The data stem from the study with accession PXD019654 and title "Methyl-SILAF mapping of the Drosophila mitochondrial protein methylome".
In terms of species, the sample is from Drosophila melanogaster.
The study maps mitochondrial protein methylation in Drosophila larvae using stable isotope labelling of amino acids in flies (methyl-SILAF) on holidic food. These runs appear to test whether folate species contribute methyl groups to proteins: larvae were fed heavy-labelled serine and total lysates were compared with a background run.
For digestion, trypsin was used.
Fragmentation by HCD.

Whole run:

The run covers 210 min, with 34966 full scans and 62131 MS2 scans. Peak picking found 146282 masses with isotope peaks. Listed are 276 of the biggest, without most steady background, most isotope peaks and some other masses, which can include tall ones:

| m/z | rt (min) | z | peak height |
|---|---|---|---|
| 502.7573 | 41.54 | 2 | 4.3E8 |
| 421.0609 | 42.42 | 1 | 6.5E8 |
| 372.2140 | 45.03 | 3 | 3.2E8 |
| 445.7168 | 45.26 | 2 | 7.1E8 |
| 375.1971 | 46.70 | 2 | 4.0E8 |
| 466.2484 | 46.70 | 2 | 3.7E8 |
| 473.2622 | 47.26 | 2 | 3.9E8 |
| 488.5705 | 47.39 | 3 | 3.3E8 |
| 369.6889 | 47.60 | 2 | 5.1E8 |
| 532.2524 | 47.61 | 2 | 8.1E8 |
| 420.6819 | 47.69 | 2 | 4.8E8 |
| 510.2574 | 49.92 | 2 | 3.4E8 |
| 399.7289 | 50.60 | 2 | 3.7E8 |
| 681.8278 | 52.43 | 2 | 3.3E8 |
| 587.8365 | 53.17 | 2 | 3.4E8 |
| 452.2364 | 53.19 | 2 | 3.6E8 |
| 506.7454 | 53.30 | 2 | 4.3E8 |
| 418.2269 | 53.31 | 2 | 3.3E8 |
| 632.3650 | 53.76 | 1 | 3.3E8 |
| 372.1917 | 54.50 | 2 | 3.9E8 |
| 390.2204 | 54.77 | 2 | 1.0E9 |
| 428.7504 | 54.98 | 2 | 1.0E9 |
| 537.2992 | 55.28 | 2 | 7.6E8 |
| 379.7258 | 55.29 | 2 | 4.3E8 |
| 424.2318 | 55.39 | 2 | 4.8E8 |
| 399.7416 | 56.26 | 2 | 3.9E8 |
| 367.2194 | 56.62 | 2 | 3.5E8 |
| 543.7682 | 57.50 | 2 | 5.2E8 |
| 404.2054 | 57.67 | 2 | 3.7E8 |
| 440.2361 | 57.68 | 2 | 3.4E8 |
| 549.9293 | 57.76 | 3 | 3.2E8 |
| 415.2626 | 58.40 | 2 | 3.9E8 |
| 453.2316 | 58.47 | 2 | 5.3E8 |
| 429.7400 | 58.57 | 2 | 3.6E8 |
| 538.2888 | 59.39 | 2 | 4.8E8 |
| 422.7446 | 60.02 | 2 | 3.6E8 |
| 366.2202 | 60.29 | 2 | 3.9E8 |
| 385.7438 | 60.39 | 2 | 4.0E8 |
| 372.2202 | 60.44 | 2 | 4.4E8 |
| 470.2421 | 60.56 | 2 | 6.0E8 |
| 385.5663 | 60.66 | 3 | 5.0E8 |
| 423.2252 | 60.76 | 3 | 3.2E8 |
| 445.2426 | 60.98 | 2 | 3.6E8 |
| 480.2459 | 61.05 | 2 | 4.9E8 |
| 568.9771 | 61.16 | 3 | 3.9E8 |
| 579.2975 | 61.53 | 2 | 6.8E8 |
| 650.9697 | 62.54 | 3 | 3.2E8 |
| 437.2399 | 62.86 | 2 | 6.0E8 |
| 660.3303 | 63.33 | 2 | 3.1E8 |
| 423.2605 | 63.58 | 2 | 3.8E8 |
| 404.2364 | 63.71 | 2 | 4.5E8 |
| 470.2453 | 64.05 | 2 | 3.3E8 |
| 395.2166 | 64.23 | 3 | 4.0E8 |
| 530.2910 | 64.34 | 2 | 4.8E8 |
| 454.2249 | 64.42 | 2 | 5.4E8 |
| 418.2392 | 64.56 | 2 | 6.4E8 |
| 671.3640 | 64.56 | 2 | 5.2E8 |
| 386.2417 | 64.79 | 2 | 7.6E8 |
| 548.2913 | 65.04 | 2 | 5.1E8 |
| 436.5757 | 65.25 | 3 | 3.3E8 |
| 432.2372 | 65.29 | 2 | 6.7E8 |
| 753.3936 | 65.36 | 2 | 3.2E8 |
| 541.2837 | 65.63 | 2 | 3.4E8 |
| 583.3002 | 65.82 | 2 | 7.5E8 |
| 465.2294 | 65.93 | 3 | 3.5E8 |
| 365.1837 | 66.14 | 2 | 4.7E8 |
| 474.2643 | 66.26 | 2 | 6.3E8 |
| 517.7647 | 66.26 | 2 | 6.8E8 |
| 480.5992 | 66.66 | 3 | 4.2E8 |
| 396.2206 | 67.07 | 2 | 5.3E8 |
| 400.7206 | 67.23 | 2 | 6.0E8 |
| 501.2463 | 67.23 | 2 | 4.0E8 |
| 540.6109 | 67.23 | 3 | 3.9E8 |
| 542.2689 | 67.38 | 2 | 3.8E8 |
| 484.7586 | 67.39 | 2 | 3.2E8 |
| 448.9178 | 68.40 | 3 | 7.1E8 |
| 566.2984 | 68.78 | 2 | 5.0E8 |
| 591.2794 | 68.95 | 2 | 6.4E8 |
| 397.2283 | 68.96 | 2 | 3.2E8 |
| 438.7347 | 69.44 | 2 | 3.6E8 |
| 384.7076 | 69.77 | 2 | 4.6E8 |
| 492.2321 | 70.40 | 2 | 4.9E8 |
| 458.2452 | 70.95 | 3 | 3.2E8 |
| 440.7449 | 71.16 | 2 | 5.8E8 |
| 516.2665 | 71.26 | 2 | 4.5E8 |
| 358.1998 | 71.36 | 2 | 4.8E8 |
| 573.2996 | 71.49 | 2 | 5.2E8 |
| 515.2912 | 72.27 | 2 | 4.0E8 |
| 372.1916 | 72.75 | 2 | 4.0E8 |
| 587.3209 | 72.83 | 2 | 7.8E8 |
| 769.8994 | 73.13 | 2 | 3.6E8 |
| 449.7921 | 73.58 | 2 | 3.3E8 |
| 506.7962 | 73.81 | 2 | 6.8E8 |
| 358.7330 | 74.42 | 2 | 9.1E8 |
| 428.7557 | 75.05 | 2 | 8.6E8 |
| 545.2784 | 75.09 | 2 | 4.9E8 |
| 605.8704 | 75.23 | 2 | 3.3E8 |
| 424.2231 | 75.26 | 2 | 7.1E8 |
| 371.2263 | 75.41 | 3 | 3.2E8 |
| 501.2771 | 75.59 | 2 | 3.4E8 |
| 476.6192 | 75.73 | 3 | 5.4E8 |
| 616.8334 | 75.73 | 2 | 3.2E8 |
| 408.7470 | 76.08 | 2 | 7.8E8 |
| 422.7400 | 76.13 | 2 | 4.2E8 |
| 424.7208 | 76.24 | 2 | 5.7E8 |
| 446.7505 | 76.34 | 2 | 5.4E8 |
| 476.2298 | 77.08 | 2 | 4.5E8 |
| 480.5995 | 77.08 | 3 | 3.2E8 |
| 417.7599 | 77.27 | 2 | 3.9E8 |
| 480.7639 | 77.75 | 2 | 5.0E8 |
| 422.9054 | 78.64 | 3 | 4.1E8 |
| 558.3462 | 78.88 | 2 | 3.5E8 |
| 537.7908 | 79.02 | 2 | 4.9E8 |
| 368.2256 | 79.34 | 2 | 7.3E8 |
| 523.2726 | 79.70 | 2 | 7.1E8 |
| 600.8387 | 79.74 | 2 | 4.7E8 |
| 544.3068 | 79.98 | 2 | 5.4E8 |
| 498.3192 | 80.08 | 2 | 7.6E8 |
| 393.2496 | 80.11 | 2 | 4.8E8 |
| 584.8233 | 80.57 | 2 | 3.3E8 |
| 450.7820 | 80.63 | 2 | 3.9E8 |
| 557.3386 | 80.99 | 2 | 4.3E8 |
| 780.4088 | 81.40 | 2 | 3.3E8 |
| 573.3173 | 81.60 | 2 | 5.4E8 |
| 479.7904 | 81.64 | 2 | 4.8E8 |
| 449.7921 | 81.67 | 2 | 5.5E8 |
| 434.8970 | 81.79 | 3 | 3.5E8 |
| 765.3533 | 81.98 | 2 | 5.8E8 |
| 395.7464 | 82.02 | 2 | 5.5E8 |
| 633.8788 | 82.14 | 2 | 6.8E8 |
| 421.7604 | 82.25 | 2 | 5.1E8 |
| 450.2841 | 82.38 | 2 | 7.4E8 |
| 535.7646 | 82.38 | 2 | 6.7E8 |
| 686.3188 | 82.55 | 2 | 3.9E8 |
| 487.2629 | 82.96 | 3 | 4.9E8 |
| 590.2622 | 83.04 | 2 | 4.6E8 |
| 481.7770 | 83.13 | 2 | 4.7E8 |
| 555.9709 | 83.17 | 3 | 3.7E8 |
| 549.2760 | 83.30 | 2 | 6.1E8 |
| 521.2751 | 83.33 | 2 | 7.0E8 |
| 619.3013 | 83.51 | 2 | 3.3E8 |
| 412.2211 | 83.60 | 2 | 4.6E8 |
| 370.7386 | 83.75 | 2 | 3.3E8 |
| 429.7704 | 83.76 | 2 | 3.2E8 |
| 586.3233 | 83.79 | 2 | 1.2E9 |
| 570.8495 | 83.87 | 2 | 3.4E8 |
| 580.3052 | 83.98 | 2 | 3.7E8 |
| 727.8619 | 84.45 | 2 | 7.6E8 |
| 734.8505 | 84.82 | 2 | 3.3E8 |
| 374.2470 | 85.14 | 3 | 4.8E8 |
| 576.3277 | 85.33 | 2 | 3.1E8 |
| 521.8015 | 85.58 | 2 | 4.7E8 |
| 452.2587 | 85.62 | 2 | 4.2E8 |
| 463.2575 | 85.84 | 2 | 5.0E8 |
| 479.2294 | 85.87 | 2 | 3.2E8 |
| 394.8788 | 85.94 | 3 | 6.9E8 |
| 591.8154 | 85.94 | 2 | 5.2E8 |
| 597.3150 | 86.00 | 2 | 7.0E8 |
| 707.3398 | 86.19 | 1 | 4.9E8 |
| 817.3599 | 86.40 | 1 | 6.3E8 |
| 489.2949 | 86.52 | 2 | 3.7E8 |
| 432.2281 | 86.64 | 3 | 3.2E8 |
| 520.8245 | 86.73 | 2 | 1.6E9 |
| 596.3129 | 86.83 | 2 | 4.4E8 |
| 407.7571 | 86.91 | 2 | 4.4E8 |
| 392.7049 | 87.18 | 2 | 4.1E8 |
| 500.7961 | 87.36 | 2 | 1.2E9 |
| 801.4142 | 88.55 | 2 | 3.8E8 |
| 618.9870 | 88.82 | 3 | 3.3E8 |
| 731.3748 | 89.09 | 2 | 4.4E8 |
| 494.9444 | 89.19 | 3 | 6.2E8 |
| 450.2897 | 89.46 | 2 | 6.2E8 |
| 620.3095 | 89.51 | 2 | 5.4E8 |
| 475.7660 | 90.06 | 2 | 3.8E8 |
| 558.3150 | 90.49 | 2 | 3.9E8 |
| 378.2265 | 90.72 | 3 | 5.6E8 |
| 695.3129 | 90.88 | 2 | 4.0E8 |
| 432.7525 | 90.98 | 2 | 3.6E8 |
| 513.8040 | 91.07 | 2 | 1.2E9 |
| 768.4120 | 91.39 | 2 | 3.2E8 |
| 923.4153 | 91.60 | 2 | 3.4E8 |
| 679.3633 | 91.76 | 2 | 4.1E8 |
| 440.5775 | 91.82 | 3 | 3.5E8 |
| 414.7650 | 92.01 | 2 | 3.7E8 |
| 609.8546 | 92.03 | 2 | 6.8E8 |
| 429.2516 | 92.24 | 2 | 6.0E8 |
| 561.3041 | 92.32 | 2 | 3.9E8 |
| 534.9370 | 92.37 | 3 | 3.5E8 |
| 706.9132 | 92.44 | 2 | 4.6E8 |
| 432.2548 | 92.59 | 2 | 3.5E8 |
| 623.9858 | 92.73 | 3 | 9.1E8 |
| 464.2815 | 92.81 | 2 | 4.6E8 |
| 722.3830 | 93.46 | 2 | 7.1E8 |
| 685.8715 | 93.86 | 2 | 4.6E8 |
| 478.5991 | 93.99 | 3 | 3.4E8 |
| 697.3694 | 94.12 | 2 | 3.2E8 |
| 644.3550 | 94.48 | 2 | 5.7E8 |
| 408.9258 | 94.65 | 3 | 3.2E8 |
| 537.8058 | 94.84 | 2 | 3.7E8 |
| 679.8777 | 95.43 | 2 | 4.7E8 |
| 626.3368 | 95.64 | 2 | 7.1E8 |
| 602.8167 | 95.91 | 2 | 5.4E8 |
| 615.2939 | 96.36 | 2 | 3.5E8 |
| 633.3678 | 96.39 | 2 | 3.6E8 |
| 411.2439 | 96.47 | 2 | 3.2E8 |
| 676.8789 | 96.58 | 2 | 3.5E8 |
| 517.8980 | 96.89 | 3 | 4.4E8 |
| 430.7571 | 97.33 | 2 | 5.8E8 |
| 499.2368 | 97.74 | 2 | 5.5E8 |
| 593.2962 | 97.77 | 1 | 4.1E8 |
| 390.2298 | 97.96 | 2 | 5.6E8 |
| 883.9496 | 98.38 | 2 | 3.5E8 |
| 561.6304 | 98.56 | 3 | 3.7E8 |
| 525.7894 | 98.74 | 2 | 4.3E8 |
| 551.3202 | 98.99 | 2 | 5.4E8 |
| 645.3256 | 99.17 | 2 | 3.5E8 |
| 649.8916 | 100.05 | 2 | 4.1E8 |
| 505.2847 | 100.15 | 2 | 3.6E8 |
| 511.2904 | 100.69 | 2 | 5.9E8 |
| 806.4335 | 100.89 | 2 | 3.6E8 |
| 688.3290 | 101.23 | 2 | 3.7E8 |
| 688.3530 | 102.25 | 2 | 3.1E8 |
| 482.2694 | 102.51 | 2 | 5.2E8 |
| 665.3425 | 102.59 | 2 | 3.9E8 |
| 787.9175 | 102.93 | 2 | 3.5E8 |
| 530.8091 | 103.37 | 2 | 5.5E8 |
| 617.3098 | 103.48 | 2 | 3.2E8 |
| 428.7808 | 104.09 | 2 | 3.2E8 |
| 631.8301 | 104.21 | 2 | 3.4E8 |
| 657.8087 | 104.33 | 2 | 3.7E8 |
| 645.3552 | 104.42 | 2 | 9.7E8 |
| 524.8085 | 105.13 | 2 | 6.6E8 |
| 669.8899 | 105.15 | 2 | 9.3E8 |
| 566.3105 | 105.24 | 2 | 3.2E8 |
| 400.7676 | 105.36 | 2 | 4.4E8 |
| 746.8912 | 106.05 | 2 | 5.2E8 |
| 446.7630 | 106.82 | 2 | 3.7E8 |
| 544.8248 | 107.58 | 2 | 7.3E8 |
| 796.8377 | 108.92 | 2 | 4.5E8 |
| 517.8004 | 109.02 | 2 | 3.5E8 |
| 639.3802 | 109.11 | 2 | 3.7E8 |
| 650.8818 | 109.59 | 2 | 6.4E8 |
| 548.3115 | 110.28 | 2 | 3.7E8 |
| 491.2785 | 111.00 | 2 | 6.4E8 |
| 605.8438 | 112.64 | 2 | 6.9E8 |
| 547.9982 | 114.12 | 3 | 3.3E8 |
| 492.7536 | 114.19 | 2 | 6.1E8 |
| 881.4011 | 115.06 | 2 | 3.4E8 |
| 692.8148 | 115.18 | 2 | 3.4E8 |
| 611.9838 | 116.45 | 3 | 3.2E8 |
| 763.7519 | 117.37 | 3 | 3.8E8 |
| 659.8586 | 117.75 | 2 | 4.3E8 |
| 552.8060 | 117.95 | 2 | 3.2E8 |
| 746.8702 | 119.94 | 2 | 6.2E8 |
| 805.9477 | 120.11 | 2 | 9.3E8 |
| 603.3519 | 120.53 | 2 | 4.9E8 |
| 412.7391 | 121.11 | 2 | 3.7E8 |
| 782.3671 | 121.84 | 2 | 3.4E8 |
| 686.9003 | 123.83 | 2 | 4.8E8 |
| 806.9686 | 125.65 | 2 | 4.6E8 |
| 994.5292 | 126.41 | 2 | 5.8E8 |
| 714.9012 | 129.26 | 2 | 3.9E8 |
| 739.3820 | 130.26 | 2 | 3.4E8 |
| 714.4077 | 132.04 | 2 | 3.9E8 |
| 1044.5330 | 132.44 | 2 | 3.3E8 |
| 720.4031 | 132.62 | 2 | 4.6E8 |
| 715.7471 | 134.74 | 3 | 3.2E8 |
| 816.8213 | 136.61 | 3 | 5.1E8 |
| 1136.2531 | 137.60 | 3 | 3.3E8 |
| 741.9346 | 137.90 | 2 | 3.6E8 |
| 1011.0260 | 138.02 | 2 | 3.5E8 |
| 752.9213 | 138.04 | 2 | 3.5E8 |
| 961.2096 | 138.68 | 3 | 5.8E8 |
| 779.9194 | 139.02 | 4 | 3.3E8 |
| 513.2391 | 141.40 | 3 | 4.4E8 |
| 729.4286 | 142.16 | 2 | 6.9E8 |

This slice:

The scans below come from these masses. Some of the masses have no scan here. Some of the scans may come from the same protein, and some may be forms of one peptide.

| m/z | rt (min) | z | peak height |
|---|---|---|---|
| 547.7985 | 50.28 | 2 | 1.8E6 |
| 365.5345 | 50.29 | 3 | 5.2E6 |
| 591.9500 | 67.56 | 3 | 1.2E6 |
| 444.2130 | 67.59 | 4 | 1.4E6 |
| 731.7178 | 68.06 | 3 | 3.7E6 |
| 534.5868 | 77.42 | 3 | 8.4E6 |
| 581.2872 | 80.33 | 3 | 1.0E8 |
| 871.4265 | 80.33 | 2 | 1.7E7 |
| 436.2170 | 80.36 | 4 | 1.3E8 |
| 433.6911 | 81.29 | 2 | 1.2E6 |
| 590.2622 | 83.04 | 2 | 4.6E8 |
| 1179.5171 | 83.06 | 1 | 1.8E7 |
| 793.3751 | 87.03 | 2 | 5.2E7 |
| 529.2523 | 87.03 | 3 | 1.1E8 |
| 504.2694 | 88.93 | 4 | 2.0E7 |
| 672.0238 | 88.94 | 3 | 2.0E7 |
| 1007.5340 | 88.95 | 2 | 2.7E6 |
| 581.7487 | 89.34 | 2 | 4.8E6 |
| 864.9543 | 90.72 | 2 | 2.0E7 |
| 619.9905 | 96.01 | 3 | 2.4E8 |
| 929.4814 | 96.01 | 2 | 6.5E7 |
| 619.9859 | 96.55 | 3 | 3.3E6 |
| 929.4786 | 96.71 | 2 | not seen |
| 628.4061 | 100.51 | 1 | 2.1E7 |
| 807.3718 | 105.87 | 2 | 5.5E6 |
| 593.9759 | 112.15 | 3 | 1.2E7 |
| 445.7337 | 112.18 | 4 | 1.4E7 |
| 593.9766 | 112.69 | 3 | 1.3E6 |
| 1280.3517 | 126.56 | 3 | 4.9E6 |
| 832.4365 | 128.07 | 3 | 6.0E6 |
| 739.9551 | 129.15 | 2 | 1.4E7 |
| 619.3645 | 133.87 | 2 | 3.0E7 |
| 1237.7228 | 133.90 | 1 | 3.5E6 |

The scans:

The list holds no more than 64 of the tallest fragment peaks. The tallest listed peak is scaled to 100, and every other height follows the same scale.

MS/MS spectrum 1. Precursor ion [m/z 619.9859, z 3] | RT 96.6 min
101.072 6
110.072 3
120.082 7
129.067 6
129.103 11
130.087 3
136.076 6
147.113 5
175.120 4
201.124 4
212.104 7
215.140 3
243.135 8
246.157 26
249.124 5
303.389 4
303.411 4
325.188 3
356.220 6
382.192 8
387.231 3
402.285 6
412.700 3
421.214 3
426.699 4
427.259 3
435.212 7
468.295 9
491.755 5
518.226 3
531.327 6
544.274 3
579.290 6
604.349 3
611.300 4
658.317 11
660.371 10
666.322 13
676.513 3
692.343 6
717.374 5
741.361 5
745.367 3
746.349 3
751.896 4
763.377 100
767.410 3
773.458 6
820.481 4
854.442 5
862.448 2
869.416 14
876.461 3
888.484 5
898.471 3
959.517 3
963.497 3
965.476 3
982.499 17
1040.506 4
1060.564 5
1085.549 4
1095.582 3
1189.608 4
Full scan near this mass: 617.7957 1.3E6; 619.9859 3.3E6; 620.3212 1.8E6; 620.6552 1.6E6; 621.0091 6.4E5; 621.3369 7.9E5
Peak assignments:
175.120  y(1)
246.157  y(2)
579.290  y(5)
666.322  y(6)
763.377  y(7)
382.192  y(7)^2
876.461  y(8)
129.067  b(2)
544.274  b(6)
658.317  b(7)
869.416  b(9)
435.212  b(9)^2
982.499  b(10)
491.755  b(10)^2
1095.582  b(11)
745.367  y(7)-H2O
746.349  y(7)-NH3
426.699  b(9)-NH3^2
965.476  b(10)-NH3
101.072  a(2)
212.104  NP internal
325.188  PNL internal
518.226  PSAFD internal
120.082  imm F
Top hit: GAGTKENPNLIPSAFDAR
Conf.: high

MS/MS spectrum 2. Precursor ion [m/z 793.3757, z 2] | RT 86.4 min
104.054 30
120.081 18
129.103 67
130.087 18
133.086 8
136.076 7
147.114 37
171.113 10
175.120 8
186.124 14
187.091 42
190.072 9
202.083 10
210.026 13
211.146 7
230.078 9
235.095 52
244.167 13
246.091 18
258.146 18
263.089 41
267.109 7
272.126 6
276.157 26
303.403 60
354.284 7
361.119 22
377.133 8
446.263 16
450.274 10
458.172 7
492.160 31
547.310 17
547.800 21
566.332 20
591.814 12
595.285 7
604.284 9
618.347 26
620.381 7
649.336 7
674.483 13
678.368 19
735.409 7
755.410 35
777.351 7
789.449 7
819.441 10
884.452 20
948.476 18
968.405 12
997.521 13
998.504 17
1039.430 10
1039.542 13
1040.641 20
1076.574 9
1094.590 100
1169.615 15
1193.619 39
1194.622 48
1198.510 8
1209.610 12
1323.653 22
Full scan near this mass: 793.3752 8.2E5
Peak assignments:
147.114  y(1)
276.157  y(2)
446.263  y(4)
547.310  y(5)
618.347  y(6)
755.410  y(7)
884.452  y(8)
1094.590  y(10)
547.800  y(10)^2
1209.610  y(11)
1323.653  y(12)
263.089  b(2)
377.133  b(3)
492.160  b(4)
968.405  b(8)
1039.430  b(9)
129.103  y(1)-H2O
130.087  y(1)-NH3
258.146  y(2)-H2O
1076.574  y(10)-H2O
235.095  a(2)
171.113  GI internal
202.083  ND-CO internal
211.146  PL internal
230.078  ND internal
246.091  MN internal
267.109  EH internal
361.119  MND internal
458.172  MNDP internal
649.336  PLEHAT internal
104.054  imm M
Top hit: MMNDPLEHATGIEK
Conf.: very high

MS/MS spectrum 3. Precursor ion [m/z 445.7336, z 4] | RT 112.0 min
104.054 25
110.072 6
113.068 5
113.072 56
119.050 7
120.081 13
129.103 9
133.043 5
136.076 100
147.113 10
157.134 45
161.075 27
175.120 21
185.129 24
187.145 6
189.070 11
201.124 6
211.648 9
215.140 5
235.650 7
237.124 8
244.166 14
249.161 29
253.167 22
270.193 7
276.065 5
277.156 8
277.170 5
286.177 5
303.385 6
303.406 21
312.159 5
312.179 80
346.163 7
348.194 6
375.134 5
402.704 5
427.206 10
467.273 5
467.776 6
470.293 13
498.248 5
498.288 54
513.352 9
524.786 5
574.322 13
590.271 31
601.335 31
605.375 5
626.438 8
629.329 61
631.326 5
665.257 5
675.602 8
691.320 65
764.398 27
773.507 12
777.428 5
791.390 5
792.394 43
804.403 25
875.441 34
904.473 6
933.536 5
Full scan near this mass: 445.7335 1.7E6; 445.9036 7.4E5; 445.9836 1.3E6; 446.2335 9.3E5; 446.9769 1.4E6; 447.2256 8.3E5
Peak assignments:
175.120  y(1)
312.179  y(2)
427.206  y(3)
590.271  y(4)
691.320  y(5)
346.163  y(5)^2
804.403  y(6)
402.704  y(6)^2
875.441  y(7)
270.193  b(2)
498.288  b(4)
629.329  b(5)
792.394  b(6)
253.167  b(2)-NH3
470.293  a(4)
601.335  a(5)
764.398  a(6)
157.134  IA-CO internal
185.129  IA internal
187.145  LT-CO internal
215.140  LT internal
249.161  YI-CO internal
277.156  YI internal
286.177  ALT internal
348.194  YIA internal
104.054  imm M
110.072  imm H
136.076  imm Y
Top hit: IRPMMYIALTYDHR
Conf.: very high
Likely co-fragmented peptide: GMVDC[Carbamidomethyl]FIRIPK/3 at m/z 445.90, with y(1) 147.113, b(2) 189.070, y(2) 244.166, y(4) 513.352, y(5) 626.438, y(6) 773.507, y(7) 933.536

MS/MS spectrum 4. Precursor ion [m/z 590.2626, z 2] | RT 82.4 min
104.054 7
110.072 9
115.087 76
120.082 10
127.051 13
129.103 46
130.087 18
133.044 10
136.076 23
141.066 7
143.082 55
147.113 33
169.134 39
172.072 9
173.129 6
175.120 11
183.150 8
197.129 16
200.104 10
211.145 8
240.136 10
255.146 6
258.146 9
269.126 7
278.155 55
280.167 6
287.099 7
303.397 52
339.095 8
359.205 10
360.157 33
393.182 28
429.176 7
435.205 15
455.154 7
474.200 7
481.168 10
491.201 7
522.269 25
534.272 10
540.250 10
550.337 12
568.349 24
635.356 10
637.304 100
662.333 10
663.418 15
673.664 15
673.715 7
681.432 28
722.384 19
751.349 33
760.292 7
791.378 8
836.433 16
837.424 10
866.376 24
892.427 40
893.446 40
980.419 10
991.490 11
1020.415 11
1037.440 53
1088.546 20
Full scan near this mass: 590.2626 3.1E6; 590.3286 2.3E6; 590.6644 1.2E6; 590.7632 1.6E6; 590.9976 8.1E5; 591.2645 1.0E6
Peak assignments:
147.113  y(1)
278.155  y(2)
393.182  y(3)
540.250  y(4)
637.304  y(5)
751.349  y(6)
866.376  y(7)
980.419  y(8)
1037.440  y(9)
143.082  b(2)
200.104  b(3)
429.176  b(5)
129.103  y(1)-H2O
130.087  y(1)-NH3
1020.415  y(9)-NH3
115.087  a(2)
172.072  GN internal
287.099  GND internal
360.157  PFD internal
474.200  DNPF internal
491.201  PFDM internal
104.054  imm M
120.082  imm F
Top hit: AAGNDNPFDMK
Conf.: very high
Likely co-fragmented peptide: AGKTPLIPVTEQVC[Carbamidomethyl]QK/3 at m/z 590.33, with y(3) 435.205, y(4) 534.272, b(6) 568.349, y(5) 662.333, b(7) 681.432, y(6) 791.378, y(7) 892.427, y(8) 991.490, y(9) 1088.546

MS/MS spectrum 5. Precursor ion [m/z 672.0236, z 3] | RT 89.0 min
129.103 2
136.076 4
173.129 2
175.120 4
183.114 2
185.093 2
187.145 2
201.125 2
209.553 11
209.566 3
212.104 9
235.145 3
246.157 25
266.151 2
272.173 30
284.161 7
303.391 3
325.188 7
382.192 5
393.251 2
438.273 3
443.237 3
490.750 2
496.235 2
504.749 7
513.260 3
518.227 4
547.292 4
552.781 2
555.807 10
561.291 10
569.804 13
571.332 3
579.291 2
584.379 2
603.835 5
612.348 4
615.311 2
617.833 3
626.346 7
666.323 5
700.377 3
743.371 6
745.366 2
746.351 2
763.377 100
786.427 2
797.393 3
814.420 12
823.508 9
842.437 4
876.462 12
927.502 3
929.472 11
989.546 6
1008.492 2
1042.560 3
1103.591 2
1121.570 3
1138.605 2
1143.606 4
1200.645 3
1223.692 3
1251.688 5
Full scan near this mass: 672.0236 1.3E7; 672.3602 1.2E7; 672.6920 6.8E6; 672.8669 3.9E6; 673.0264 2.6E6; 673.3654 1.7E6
Relative to scan 1, this peptide measures about 156.11 Da heavier. The peaks in common include that scan's y(1), y(2), y(5), y(6), y(7), y(7)^2 and y(8). Moved by the same mass, divided by the ion's charge: that scan's b(6) to 700.377 (b(7) here), b(7) to 814.420 (b(8) here), b(9)^2 to 513.260 (b(10)^2 here), b(10) to 1138.605 (b(11) here), b(10)^2 to 569.804 (b(11)^2 here).
Peak assignments:
175.120  y(1)
246.157  y(2)
579.291  y(5)
666.323  y(6)
763.377  y(7)
382.192  y(7)^2
876.462  y(8)
989.546  y(9)
1103.591  y(10)
1200.645  y(11)
929.472  y(18)^2
443.237  b(5)
571.332  b(6)
700.377  b(7)
814.420  b(8)
513.260  b(10)^2
1138.605  b(11)
569.804  b(11)^2
1251.688  b(12)
626.346  b(12)^2
745.366  y(7)-H2O
746.351  y(7)-NH3
797.393  b(8)-NH3
1008.492  b(10)-NH3
504.749  b(10)-NH3^2
1121.570  b(11)-NH3
561.291  b(11)-NH3^2
617.833  b(12)-NH3^2
786.427  a(8)
1223.692  a(12)
185.093  PS internal
212.104  NP internal
325.188  PNL internal
438.273  PNLI internal
518.227  PSAFD internal
Top hit: RGAGTKENPNLIPSAFDAR
Conf.: very high
Likely co-fragmented peptide: VTTLSVQIDDPR/2 at m/z 672.37, with b(2) 201.125, y(2) 272.173, y(5) 615.311, y(6) 743.371, y(7) 842.437, y(9) 1042.560, y(10) 1143.606

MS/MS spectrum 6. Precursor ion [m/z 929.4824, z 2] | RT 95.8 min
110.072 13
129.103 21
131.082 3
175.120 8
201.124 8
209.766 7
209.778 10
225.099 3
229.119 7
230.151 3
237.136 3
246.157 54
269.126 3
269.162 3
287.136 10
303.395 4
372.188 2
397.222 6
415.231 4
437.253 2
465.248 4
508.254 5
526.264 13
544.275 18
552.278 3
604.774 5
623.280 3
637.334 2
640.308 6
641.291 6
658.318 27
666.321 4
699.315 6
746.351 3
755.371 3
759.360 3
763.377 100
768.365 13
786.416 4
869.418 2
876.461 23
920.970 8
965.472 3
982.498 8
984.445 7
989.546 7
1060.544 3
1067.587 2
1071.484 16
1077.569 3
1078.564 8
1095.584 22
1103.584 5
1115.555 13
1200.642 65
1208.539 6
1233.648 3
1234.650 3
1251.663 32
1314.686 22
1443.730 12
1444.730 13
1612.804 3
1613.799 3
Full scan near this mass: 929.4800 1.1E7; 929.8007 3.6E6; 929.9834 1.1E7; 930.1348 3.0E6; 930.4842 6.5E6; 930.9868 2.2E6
Same neutral mass as scan 1, in a different charge state. The peaks in common include scan 1's b(9), b(10), b(11), y(1), y(2), y(6), y(7) and y(8).
Peak assignments:
175.120  y(1)
246.157  y(2)
508.254  y(4)
666.321  y(6)
763.377  y(7)
876.461  y(8)
989.546  y(9)
1103.584  y(10)
1200.642  y(11)
1314.686  y(12)
1443.730  y(13)
786.416  y(14)^2
287.136  b(4)
415.231  b(5)
544.275  b(6)
658.318  b(7)
755.371  b(8)
869.418  b(9)
982.498  b(10)
1095.584  b(11)
1612.804  b(16)
746.351  y(7)-NH3
269.126  b(4)-H2O
397.222  b(5)-H2O
526.264  b(6)-H2O
640.308  b(7)-H2O
641.291  b(7)-NH3
965.472  b(10)-NH3
1077.569  b(11)-H2O
1078.564  b(11)-NH3
1067.587  a(11)
920.970  p-NH3^2
230.151  TK internal
372.188  KEN internal
1444.730  y(13) M+1
1613.799  b(16) M+1
Top hit: GAGTKENPNLIPSAFDAR
Conf.: very high

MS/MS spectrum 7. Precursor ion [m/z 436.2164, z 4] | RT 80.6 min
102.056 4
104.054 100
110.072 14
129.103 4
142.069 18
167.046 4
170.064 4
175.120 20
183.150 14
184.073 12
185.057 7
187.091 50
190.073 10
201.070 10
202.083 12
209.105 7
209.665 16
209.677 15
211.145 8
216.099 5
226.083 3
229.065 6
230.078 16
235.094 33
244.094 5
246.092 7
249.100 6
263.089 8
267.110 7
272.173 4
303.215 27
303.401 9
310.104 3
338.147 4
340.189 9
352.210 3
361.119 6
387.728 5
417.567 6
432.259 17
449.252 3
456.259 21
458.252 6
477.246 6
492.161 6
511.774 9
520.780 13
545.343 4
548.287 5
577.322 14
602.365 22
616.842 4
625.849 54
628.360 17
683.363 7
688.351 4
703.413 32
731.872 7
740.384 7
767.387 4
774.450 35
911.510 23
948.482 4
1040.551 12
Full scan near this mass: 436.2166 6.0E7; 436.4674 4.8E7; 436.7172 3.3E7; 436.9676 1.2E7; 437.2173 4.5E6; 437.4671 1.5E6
Compared with scan 2, the neutral mass is about 156.10 Da heavier. The peaks in common include scan 2's b(2) and b(4). Moved by the same mass: scan 2's y(1) to 303.215 (y(2) here), y(2) to 432.259 (y(3) here), y(4) to 602.365 (y(5) here), y(5) to 703.413 (y(6) here), y(6) to 774.450 (y(7) here).
Peak assignments:
175.120  y(1)
303.215  y(2)
432.259  y(3)
545.343  y(4)
602.365  y(5)
703.413  y(6)
352.210  y(6)^2
774.450  y(7)
387.728  y(7)^2
911.510  y(8)
456.259  y(8)^2
1040.551  y(9)
520.780  y(9)^2
577.322  y(10)^2
625.849  y(11)^2
417.567  y(11)^3
683.363  y(12)^2
740.384  y(13)^2
263.089  b(2)
492.161  b(4)
511.774  y(9)-H2O^2
616.842  y(11)-H2O^2
731.872  y(13)-NH3^2
235.094  a(2)
183.150  PL-CO internal
202.083  ND-CO internal
209.105  HA internal
211.145  PL internal
230.078  ND internal
246.092  MN internal
249.100  EH-H2O internal
267.110  EH internal
338.147  EHA internal
340.189  PLE internal
361.119  MND internal
477.246  PLEH internal
548.287  PLEHA internal
102.056  imm E
104.054  imm M
110.072  imm H
Top hit: MMNDPLEHATGIEKR
Conf.: very high

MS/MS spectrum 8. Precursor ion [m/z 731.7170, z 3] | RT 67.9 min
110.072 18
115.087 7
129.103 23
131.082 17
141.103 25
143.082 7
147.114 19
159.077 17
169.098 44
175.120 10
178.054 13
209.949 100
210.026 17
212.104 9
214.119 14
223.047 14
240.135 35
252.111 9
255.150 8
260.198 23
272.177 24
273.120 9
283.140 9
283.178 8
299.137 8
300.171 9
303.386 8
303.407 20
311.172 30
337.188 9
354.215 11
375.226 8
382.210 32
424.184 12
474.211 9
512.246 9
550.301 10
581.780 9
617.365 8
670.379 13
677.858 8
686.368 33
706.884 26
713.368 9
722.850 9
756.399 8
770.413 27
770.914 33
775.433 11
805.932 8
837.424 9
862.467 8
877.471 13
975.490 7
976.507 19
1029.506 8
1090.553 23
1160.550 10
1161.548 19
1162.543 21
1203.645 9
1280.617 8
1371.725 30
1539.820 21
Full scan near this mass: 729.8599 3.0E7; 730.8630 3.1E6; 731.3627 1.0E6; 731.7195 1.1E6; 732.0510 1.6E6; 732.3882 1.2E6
Peak assignments:
147.114  y(1)
260.198  y(2)
375.226  y(3)
617.365  y(6)
775.433  y(8)
862.467  y(9)
976.507  y(10)
1090.553  y(11)
1203.645  y(12)
1371.725  y(14)
686.368  y(14)^2
1539.820  y(16)
770.413  y(16)^2
805.932  y(17)^2
159.077  b(2)
273.120  b(3)
512.246  b(6)
129.103  y(1)-H2O
677.858  y(14)-NH3^2
713.368  y(15)-NH3^2
424.184  b(5)-NH3
131.082  a(2)
214.119  AAA internal
240.135  PAA internal
283.140  ANP internal
311.172  PAAA internal
337.188  APAP internal
382.210  PAAAA internal
770.914  y(16)^2 M+1
Top hit: SANPAAAAPAPAINNSSAGGKDLK
Conf.: very high

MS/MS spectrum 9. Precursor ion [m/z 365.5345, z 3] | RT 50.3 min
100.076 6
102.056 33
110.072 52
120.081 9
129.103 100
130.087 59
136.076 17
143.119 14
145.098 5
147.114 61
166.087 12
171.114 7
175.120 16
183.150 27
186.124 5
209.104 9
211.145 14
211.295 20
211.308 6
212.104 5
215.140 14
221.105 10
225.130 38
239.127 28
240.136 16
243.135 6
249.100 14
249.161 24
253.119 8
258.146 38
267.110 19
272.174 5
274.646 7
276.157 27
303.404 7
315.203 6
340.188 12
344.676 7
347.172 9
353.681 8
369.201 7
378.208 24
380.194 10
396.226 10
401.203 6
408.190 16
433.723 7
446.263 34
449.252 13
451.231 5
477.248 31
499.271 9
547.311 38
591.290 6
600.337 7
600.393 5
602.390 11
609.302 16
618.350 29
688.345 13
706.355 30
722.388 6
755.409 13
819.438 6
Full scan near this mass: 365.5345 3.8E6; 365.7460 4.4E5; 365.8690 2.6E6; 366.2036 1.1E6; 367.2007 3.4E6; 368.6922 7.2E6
Relative to scan 2, the neutral mass is about 491.16 Da lighter. Recurring here: that scan's y(1), y(2), y(4), y(5), y(6) and y(7). Moved by the same mass: scan 2's b(8) to 477.248 (b(4) here).
Peak assignments:
147.114  y(1)
276.157  y(2)
446.263  y(4)
547.311  y(5)
618.350  y(6)
755.409  y(7)
378.208  y(7)^2
499.271  y(9)^2
211.145  b(2)
340.188  b(3)
477.248  b(4)
239.127  b(4)^2
274.646  b(5)^2
706.355  b(7)
353.681  b(7)^2
819.438  b(8)
129.103  y(1)-H2O
130.087  y(1)-NH3
258.146  y(2)-H2O
600.337  y(6)-H2O
369.201  y(7)-H2O^2
433.723  y(8)-H2O^2
688.345  b(7)-H2O
344.676  b(7)-H2O^2
183.150  a(2)
449.252  a(4)
143.119  GI-CO internal
171.114  GI internal
209.104  HA internal
215.140  LE-CO internal
243.135  LE internal
249.100  EH-H2O internal
267.110  EH internal
380.194  LEH internal
401.203  TGIE internal
451.231  LEHA internal
102.056  imm E
110.072  imm H
Top hit: PLEHATGIEK
Conf.: very high

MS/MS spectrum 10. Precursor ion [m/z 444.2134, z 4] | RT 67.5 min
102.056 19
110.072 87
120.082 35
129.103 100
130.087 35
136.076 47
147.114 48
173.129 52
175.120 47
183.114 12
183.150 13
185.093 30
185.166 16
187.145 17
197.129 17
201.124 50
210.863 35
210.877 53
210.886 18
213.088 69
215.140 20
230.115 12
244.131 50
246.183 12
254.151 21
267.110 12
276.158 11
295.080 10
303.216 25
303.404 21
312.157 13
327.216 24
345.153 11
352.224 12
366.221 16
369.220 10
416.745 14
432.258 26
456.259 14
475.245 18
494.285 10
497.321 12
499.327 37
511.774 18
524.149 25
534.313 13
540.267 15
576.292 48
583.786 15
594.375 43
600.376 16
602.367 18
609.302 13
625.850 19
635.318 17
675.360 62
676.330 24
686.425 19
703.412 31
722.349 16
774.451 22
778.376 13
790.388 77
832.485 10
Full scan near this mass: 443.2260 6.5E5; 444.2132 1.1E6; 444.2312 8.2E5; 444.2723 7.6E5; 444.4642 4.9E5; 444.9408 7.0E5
Relative to scan 7, the neutral mass is about 31.99 Da heavier. The peaks in common include that scan's y(1), y(2), y(3), y(5), y(6), y(7), y(8)^2 and y(11)^2. Moved by the same mass: that scan's b(2) to 295.080, b(4) to 524.149.
Peak assignments:
175.120  y(1)
303.216  y(2)
432.258  y(3)
602.367  y(5)
703.412  y(6)
774.451  y(7)
456.259  y(8)^2
625.850  y(11)^2
295.080  b(2)
524.149  b(4)
511.774  y(9)-H2O^2
102.056  imm E
110.072  imm H
Top hit: M[Oxidation]M[Oxidation]NDPLEHATGIEKR
Conf.: very high

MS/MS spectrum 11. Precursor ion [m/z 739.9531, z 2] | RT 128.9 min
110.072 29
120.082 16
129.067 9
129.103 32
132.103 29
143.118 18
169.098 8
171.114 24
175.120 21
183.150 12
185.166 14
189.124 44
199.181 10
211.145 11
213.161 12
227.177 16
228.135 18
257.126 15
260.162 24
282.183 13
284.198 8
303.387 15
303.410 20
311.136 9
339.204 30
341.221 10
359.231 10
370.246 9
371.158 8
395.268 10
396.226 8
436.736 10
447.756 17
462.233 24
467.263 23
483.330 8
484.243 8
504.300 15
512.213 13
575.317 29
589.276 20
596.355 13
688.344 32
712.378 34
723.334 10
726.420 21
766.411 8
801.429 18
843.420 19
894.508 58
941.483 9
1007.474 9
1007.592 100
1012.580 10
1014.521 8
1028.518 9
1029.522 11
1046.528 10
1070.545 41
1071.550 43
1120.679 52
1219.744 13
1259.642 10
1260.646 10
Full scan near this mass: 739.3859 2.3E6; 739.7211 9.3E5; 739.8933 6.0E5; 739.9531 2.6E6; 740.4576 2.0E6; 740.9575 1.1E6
Peak assignments:
132.103  y(1)
189.124  y(2)
260.162  y(3)
359.231  y(4)
483.330  b(5)
726.420  b(7)
894.508  b(9)
447.756  b(9)^2
1007.592  b(10)
504.300  b(10)^2
1120.679  b(11)
1219.744  b(12)
171.114  y(2)-H2O
341.221  y(4)-H2O
228.135  VAG internal
282.183  PAI internal
284.198  IVA internal
370.246  KAAV internal
395.268  PAII internal
396.226  NPAI internal
Top hit: IKAAVENPAIIVAGL
Conf.: very high
Likely co-fragmented peptide: RPGYDVIASSVGGLMHITGER/3 at m/z 739.05, with y(1) 175.120, y(4) 462.233, y(5) 575.317, b(5) 589.276, b(6) 688.344, y(6) 712.378, b(7) 801.429, y(7) 843.420, b(10) 1046.528, y(10) 1070.545, b(13) 1259.642

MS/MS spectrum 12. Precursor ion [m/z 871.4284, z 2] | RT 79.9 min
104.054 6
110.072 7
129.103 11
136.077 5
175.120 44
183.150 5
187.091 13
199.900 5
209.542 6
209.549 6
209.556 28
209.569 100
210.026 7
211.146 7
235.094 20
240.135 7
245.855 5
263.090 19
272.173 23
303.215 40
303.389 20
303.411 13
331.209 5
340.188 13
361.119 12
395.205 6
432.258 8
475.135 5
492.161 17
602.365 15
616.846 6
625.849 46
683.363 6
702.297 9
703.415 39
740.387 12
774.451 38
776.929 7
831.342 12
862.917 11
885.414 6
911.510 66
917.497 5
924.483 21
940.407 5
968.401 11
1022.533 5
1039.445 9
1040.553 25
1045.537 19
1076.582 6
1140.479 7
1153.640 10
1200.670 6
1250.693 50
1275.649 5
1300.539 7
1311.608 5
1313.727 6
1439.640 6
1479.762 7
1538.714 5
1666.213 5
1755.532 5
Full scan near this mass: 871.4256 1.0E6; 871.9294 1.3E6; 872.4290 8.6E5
The same neutral mass as scan 7, at another charge. Shared peaks include that scan's y(5), y(6), y(7), y(8), y(9), y(11)^2, y(12)^2 and y(13)^2.
Peak assignments:
175.120  y(1)
303.215  y(2)
432.258  y(3)
602.365  y(5)
703.415  y(6)
774.451  y(7)
911.510  y(8)
1040.553  y(9)
1153.640  y(10)
1250.693  y(11)
625.849  y(11)^2
683.363  y(12)^2
1479.762  y(13)
740.387  y(13)^2
263.090  b(2)
492.161  b(4)
702.297  b(6)
831.342  b(7)
968.401  b(8)
1039.445  b(9)
1140.479  b(10)
1439.640  b(13)
1022.533  y(9)-H2O
616.846  y(11)-H2O^2
475.135  b(4)-NH3
235.094  a(2)
940.407  a(8)
862.917  p-NH3^2
183.150  PL-CO internal
211.146  PL internal
340.188  PLE internal
361.119  MND internal
104.054  imm M
110.072  imm H
Top hit: MMNDPLEHATGIEKR
Conf.: very high

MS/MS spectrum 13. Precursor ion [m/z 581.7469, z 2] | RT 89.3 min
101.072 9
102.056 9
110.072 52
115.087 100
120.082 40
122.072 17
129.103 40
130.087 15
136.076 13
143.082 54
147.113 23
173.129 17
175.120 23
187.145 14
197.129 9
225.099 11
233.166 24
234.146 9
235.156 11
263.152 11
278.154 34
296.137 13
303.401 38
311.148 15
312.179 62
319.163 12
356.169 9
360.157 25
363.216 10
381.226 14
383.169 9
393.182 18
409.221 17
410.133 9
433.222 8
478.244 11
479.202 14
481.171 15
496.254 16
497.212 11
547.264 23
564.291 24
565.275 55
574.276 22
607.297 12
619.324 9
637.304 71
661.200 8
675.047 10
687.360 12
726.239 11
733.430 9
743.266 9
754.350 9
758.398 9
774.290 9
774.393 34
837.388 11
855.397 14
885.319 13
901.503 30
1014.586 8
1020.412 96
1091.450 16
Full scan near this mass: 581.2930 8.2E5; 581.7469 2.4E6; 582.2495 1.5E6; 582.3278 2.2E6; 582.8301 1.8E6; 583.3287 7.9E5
Peak assignments:
147.113  y(1)
278.154  y(2)
393.182  y(3)
637.304  y(5)
1020.412  y(9)
1091.450  y(10)
143.082  b(2)
129.103  y(1)-H2O
130.087  y(1)-NH3
296.137  b(4)-H2O
115.087  a(2)
360.157  PFD internal
120.082  imm F
Top hit: AAGNDN[Ammonia-loss]PFDMK
Conf.: low
Other possibilities: AAGN[Ammonia-loss]DNPFDMK [very low]

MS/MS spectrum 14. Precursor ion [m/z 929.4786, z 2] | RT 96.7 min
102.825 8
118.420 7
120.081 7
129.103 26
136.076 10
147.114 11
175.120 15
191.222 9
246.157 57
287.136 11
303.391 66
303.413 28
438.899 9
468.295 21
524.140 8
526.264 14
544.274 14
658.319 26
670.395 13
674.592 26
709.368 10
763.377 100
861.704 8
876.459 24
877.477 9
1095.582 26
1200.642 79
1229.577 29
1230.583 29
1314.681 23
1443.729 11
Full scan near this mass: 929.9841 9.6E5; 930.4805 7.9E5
Same neutral mass as scan 1, at another charge and at about the same time. The peaks in common include that scan's b(6), b(7), b(11), y(1), y(2), y(7) and y(8).
Peak assignments:
175.120  y(1)
246.157  y(2)
763.377  y(7)
876.459  y(8)
1200.642  y(11)
1314.681  y(12)
1443.729  y(13)
287.136  b(4)
544.274  b(6)
658.319  b(7)
1095.582  b(11)
526.264  b(6)-H2O
120.081  imm F
Top hit: GAGTKENPNLIPSAFDAR
Conf.: high

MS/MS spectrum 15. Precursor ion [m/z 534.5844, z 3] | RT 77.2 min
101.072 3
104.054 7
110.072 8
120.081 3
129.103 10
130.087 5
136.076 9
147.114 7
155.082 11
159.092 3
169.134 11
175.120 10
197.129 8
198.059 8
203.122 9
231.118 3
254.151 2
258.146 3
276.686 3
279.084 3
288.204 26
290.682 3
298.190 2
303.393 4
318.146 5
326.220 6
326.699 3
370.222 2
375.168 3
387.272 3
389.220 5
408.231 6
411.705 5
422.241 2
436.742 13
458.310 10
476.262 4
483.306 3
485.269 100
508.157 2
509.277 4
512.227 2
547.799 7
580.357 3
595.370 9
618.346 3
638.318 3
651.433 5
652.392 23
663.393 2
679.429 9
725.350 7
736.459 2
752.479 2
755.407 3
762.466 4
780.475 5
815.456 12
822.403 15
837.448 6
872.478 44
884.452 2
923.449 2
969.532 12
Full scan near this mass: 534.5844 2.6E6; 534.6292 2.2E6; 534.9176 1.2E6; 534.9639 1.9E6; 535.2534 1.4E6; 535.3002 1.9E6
Peak assignments:
147.114  y(1)
618.346  y(6)
755.407  y(7)
884.452  y(8)
547.799  y(10)^2
279.084  b(2)
508.157  b(4)
129.103  y(1)-H2O
130.087  y(1)-NH3
258.146  y(2)-H2O
104.054  imm M
110.072  imm H
Top hit: M[Oxidation]MNDPLEHATGIEK
Conf.: low
Other possibilities: MM[Oxidation]NDPLEHATGIEK [low]
Likely co-fragmented peptide: VGGRIPVTPSESFQK/3 at m/z 534.63, with b(4) 370.222, y(3) 422.241, b(5) 483.306, y(4) 509.277, b(6) 580.357, y(5) 638.318, b(7) 679.429, y(6) 725.350, b(8) 780.475, y(7) 822.403, y(8) 923.449

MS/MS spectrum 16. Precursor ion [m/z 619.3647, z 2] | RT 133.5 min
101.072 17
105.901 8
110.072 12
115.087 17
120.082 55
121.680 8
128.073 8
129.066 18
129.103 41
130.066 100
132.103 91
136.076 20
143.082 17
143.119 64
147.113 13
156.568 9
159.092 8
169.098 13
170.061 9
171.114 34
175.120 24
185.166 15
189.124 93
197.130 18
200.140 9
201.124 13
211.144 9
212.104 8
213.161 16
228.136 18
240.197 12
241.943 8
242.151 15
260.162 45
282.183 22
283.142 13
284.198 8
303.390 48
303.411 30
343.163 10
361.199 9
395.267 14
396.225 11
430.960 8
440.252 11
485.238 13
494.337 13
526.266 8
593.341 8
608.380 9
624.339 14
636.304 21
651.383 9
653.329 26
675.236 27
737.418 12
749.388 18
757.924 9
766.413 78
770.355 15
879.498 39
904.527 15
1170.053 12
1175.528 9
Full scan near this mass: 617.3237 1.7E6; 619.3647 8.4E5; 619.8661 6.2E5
Relative to scan 11, this peptide measures about 241.18 Da lighter. The peaks in common include scan 11's y(1), y(2) and y(3). Moved by the same mass: that scan's b(5) to 242.151 (b(3) here), b(7) to 485.238 (b(5) here), b(9) to 653.329 (b(7) here), b(10) to 766.413 (b(8) here), b(11) to 879.498 (b(9) here).
Peak assignments:
132.103  y(1)
189.124  y(2)
260.162  y(3)
143.082  b(2)
242.151  b(3)
485.238  b(5)
653.329  b(7)
766.413  b(8)
879.498  b(9)
171.114  y(2)-H2O
636.304  b(7)-NH3
749.388  b(8)-NH3
115.087  a(2)
228.136  VAG internal
282.183  PAI internal
283.142  NPA internal
284.198  IVA internal
343.163  VEN internal
395.267  PAII internal
396.225  NPAI internal
494.337  PAIIV internal
Top hit: AAVENPAIIVAGL
Conf.: very high

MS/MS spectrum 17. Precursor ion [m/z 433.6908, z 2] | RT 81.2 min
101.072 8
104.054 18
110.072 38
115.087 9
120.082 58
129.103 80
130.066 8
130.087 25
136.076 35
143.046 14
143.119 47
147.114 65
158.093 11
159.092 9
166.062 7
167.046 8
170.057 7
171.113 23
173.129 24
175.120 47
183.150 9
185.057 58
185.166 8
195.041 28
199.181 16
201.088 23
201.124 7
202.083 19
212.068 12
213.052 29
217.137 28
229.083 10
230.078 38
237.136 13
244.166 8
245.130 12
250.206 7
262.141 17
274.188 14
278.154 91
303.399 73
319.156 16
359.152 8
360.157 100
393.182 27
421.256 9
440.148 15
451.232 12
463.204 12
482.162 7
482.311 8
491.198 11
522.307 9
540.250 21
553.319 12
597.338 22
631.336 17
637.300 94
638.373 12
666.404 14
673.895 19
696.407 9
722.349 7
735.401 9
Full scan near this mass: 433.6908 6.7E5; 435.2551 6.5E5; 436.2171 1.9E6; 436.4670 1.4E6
Against scan 4, the neutral mass is about 313.14 Da lighter. The peaks in common include scan 4's y(1), y(2), y(3), y(4) and y(5).
Peak assignments:
147.114  y(1)
278.154  y(2)
393.182  y(3)
540.250  y(4)
637.300  y(5)
319.156  y(5)^2
230.078  b(2)
129.103  y(1)-H2O
130.087  y(1)-NH3
212.068  b(2)-H2O
213.052  b(2)-NH3
202.083  a(2)
360.157  PFD internal
491.198  PFDM internal
104.054  imm M
120.082  imm F
Top hit: DNPFDMK
Conf.: very high

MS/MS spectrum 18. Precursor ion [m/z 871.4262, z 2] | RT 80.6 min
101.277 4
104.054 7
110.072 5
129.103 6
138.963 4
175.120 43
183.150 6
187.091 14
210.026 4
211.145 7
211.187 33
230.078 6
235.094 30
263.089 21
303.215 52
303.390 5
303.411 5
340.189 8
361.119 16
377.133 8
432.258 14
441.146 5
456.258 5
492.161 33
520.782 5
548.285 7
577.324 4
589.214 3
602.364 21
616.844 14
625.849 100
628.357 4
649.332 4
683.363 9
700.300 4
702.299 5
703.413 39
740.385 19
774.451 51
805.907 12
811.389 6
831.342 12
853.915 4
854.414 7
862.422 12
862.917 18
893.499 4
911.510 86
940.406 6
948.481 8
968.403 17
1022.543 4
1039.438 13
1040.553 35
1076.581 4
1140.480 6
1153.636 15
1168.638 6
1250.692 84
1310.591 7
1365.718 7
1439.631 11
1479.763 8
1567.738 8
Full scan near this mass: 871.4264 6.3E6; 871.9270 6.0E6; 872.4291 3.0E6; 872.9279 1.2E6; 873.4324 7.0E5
Same neutral mass as scan 7, in a different charge state and at about the same time. Shared peaks include that scan's y(8), y(8)^2, y(9), y(9)^2, y(10)^2, y(11)^2, y(12)^2 and y(13)^2.
Peak assignments:
175.120  y(1)
303.215  y(2)
432.258  y(3)
602.364  y(5)
703.413  y(6)
774.451  y(7)
911.510  y(8)
456.258  y(8)^2
1040.553  y(9)
520.782  y(9)^2
1153.636  y(10)
577.324  y(10)^2
1250.692  y(11)
625.849  y(11)^2
1365.718  y(12)
683.363  y(12)^2
1479.763  y(13)
740.385  y(13)^2
805.907  y(14)^2
263.089  b(2)
377.133  b(3)
492.161  b(4)
589.214  b(5)
702.299  b(6)
831.342  b(7)
968.403  b(8)
1039.438  b(9)
1140.480  b(10)
1310.591  b(12)
1439.631  b(13)
1567.738  b(14)
893.499  y(8)-H2O
1022.543  y(9)-H2O
616.844  y(11)-H2O^2
235.094  a(2)
940.406  a(8)
862.422  p-H2O^2
862.917  p-NH3^2
183.150  PL-CO internal
211.145  PL internal
230.078  ND internal
340.189  PLE internal
361.119  MND internal
548.285  PLEHA internal
649.332  PLEHAT internal
104.054  imm M
110.072  imm H
Top hit: MMNDPLEHATGIEKR
Conf.: very high

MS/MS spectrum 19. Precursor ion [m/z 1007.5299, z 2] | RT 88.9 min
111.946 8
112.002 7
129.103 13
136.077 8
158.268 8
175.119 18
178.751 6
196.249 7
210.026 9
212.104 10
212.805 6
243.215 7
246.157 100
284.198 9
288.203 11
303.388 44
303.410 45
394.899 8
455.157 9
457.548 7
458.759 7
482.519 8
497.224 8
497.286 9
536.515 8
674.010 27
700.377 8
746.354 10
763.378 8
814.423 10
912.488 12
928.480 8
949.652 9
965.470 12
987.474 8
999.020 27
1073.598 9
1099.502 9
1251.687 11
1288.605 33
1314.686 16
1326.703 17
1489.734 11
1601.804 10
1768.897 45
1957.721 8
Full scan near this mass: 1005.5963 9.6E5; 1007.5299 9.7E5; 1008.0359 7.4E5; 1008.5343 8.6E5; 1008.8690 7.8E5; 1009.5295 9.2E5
Same neutral mass as scan 5, at another charge and at about the same time. Recurring here: that scan's b(7), b(8), b(12), y(1), y(2) and y(7).
Peak assignments:
175.119  y(1)
246.157  y(2)
763.378  y(7)
1314.686  y(12)
700.377  b(7)
814.423  b(8)
1251.687  b(12)
1768.897  b(17)
746.354  y(7)-NH3
999.020  p-NH3^2
Top hit: RGAGTKENPNLIPSAFDAR
Conf.: high

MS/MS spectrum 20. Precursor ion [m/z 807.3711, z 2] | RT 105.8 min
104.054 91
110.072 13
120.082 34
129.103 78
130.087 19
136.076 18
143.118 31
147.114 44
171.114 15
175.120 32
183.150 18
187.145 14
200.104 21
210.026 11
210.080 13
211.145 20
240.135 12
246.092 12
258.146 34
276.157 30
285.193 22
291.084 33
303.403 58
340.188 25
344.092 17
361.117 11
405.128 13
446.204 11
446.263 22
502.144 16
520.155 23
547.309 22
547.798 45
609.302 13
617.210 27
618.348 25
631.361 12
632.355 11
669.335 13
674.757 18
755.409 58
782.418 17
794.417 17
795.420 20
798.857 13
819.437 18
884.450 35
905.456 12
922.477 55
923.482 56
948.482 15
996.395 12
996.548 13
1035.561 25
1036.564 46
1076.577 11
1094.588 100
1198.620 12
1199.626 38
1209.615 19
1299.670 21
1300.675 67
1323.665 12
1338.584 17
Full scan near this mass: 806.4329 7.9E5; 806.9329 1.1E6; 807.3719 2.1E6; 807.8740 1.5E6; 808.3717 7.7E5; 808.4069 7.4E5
Relative to scan 2, the neutral mass is about 27.99 Da heavier. The peaks in common include that scan's y(5), y(6), y(7), y(8), y(10), y(10)^2, y(11) and y(12). Shifted by that mass: scan 2's b(2) to 291.084, b(3) to 405.128, b(4) to 520.155, b(8) to 996.395.
Peak assignments:
147.114  y(1)
276.157  y(2)
446.263  y(4)
547.309  y(5)
618.348  y(6)
755.409  y(7)
884.450  y(8)
1094.588  y(10)
547.798  y(10)^2
1209.615  y(11)
1323.665  y(12)
291.084  b(2)
405.128  b(3)
520.155  b(4)
617.210  b(5)
996.395  b(8)
1338.584  b(12)
129.103  y(1)-H2O
130.087  y(1)-NH3
258.146  y(2)-H2O
1076.577  y(10)-H2O
502.144  b(4)-H2O
798.857  p-NH3^2
143.118  GI-CO internal
171.114  GI internal
183.150  PL-CO internal
211.145  PL internal
246.092  MN internal
340.188  PLE internal
361.117  MND internal
104.054  imm M
110.072  imm H
Top hit: [Formyl]-MMNDPLEHATGIEK
Conf.: moderate

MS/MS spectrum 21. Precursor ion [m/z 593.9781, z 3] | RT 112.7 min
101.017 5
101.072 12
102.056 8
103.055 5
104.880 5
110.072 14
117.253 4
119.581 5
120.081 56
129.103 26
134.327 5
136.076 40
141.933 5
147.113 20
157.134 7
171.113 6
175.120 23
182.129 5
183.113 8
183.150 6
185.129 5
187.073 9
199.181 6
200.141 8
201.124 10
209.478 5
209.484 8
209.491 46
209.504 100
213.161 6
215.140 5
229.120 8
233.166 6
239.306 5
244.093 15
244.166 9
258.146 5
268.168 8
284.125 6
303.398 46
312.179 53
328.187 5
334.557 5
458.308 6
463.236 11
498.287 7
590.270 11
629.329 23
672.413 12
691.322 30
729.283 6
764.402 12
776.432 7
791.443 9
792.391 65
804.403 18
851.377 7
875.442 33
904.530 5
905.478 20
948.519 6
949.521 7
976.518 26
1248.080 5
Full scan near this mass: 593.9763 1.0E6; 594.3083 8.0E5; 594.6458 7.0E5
Same neutral mass as scan 3, in a different charge state. The peaks in common include that scan's b(5), b(6), y(1), y(2), y(4), y(5), y(6) and y(7).
Peak assignments:
175.120  y(1)
312.179  y(2)
590.270  y(4)
691.322  y(5)
804.403  y(6)
875.442  y(7)
498.287  b(4)
629.329  b(5)
792.391  b(6)
905.478  b(7)
976.518  b(8)
764.402  a(6)
948.519  a(8)
110.072  imm H
136.076  imm Y
Top hit: IRPMMYIALTYDHR
Conf.: very high

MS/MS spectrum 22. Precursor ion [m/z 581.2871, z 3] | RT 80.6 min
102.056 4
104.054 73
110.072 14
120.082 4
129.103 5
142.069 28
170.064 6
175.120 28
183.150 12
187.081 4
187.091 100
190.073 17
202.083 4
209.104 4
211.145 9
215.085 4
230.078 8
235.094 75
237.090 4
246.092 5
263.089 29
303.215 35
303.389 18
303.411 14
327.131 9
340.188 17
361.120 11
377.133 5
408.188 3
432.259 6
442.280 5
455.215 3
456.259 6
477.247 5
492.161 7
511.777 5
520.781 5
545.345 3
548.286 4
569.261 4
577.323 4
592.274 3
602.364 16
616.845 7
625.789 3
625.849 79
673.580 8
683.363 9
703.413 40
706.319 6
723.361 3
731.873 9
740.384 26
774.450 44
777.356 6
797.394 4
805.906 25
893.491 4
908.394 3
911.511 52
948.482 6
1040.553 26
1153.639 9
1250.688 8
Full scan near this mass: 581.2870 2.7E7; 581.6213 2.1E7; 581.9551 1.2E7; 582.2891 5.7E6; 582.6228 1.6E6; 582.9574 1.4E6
Same neutral mass as scan 18, at another charge and at about the same time. The peaks in common include that scan's y(9)^2, y(10), y(10)^2, y(11), y(11)^2, y(12)^2, y(13)^2 and y(14)^2.
Peak assignments:
175.120  y(1)
303.215  y(2)
432.259  y(3)
545.345  y(4)
602.364  y(5)
703.413  y(6)
774.450  y(7)
911.511  y(8)
456.259  y(8)^2
1040.553  y(9)
520.781  y(9)^2
1153.639  y(10)
577.323  y(10)^2
1250.688  y(11)
625.849  y(11)^2
683.363  y(12)^2
740.384  y(13)^2
805.906  y(14)^2
263.089  b(2)
377.133  b(3)
492.161  b(4)
893.491  y(8)-H2O
511.777  y(9)-H2O^2
616.845  y(11)-H2O^2
731.873  y(13)-NH3^2
797.394  y(14)-NH3^2
235.094  a(2)
183.150  PL-CO internal
202.083  ND-CO internal
209.104  HA internal
211.145  PL internal
230.078  ND internal
246.092  MN internal
327.131  NDP internal
340.188  PLE internal
361.120  MND internal
455.215  DPLE internal
477.247  PLEH internal
548.286  PLEHA internal
102.056  imm E
104.054  imm M
110.072  imm H
Top hit: MMNDPLEHATGIEKR
Conf.: very high

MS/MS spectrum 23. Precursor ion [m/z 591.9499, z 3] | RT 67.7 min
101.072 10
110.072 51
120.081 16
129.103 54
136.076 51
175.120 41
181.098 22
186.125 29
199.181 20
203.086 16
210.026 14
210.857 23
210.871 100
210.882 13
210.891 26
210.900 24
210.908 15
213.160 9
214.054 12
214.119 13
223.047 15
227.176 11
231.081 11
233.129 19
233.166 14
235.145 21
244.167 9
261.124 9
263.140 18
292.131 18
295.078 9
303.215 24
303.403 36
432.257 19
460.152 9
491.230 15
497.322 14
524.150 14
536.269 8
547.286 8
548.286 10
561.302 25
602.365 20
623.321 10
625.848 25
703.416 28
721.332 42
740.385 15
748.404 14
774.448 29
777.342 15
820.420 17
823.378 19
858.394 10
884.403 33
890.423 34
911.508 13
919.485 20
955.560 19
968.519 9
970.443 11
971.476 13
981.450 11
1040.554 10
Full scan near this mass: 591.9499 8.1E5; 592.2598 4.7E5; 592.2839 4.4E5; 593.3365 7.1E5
Same neutral mass as scan 10, in a different charge state and at about the same time. Recurring here: that scan's b(4), y(1), y(2), y(3), y(5), y(6), y(7) and y(11)^2.
Peak assignments:
175.120  y(1)
303.215  y(2)
432.257  y(3)
602.365  y(5)
703.416  y(6)
774.448  y(7)
911.508  y(8)
1040.554  y(9)
625.848  y(11)^2
740.385  y(13)^2
295.078  b(2)
524.150  b(4)
231.081  b(2)-CH4SO
460.152  b(4)-CH4SO
548.286  PLEHA internal
110.072  imm H
Top hit: M[Oxidation]M[Oxidation]NDPLEHATGIEKR
Conf.: very high

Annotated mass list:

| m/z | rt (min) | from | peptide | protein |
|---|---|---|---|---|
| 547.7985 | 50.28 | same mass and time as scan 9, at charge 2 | PLEHATGIEK | COX5B |
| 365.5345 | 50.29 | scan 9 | PLEHATGIEK | COX5B |
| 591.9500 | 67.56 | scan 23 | M[Oxidation]M[Oxidation]NDPLEHATGIEKR | COX5B |
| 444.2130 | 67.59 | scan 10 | M[Oxidation]M[Oxidation]NDPLEHATGIEKR | COX5B |
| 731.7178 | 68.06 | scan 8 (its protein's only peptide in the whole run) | SANPAAAAPAPAINNSSAGGKDLK | LD29159p (Q9VR55) (rests on one peptide) |
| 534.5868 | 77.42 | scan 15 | M[Oxidation]MNDPLEHATGIEK (site uncertain) | COX5B |
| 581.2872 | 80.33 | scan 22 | MMNDPLEHATGIEKR | COX5B |
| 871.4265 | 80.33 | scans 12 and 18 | MMNDPLEHATGIEKR | COX5B |
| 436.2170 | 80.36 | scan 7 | MMNDPLEHATGIEKR | COX5B |
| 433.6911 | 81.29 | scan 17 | DNPFDMK | COX5B |
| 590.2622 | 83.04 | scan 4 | AAGNDNPFDMK | COX5B |
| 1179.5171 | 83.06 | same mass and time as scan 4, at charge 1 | AAGNDNPFDMK | COX5B |
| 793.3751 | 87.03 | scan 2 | MMNDPLEHATGIEK | COX5B |
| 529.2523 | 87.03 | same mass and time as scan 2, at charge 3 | MMNDPLEHATGIEK | COX5B |
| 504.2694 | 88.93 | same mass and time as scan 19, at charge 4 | RGAGTKENPNLIPSAFDAR | COX5B |
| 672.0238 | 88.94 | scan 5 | RGAGTKENPNLIPSAFDAR | COX5B |
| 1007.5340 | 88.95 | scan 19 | RGAGTKENPNLIPSAFDAR | COX5B |
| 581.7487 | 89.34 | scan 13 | AAGNDN[Ammonia-loss]PFDMK (only a guess) | COX5B, if the peptide is right |
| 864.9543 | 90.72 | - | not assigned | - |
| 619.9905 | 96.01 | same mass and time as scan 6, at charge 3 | GAGTKENPNLIPSAFDAR | COX5B |
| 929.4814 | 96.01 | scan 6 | GAGTKENPNLIPSAFDAR | COX5B |
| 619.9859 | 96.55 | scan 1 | GAGTKENPNLIPSAFDAR | COX5B |
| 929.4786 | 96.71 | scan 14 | GAGTKENPNLIPSAFDAR | COX5B |
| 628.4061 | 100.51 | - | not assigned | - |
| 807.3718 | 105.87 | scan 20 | [Formyl]-MMNDPLEHATGIEK (uncertain) | COX5B, if the peptide is right |
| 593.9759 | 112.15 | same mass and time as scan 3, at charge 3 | IRPMMYIALTYDHR | Dlst |
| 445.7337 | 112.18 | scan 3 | IRPMMYIALTYDHR | Dlst |
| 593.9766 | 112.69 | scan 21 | IRPMMYIALTYDHR | Dlst |
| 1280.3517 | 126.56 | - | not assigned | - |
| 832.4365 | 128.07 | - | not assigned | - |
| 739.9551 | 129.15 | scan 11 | IKAAVENPAIIVAGL | Dlst |
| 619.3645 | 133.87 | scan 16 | AAVENPAIIVAGL | Dlst |
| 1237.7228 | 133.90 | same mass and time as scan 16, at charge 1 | AAVENPAIIVAGL | Dlst |

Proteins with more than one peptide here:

- Scans 1, 2, 4, 5, 6, 7, 9, 10, 12, 14, 15, 17, 18, 19, 22 and 23: 7 peptides of RH49324p (COX5B, Q86NN8). These scans cover residues 62-76, 82-92 and 96-114 of its 154 residues. Scans 13 and 20 may belong here too.
- Scans 3, 11, 16 and 21: 3 peptides of Dihydrolipoyllysine-residue succinyltransferase component of 2-oxoglutarate dehydrogenase complex, mitochondrial (Dlst, Q9VGQ1). These scans cover residues 427-440 and 454-468 of its 468 residues.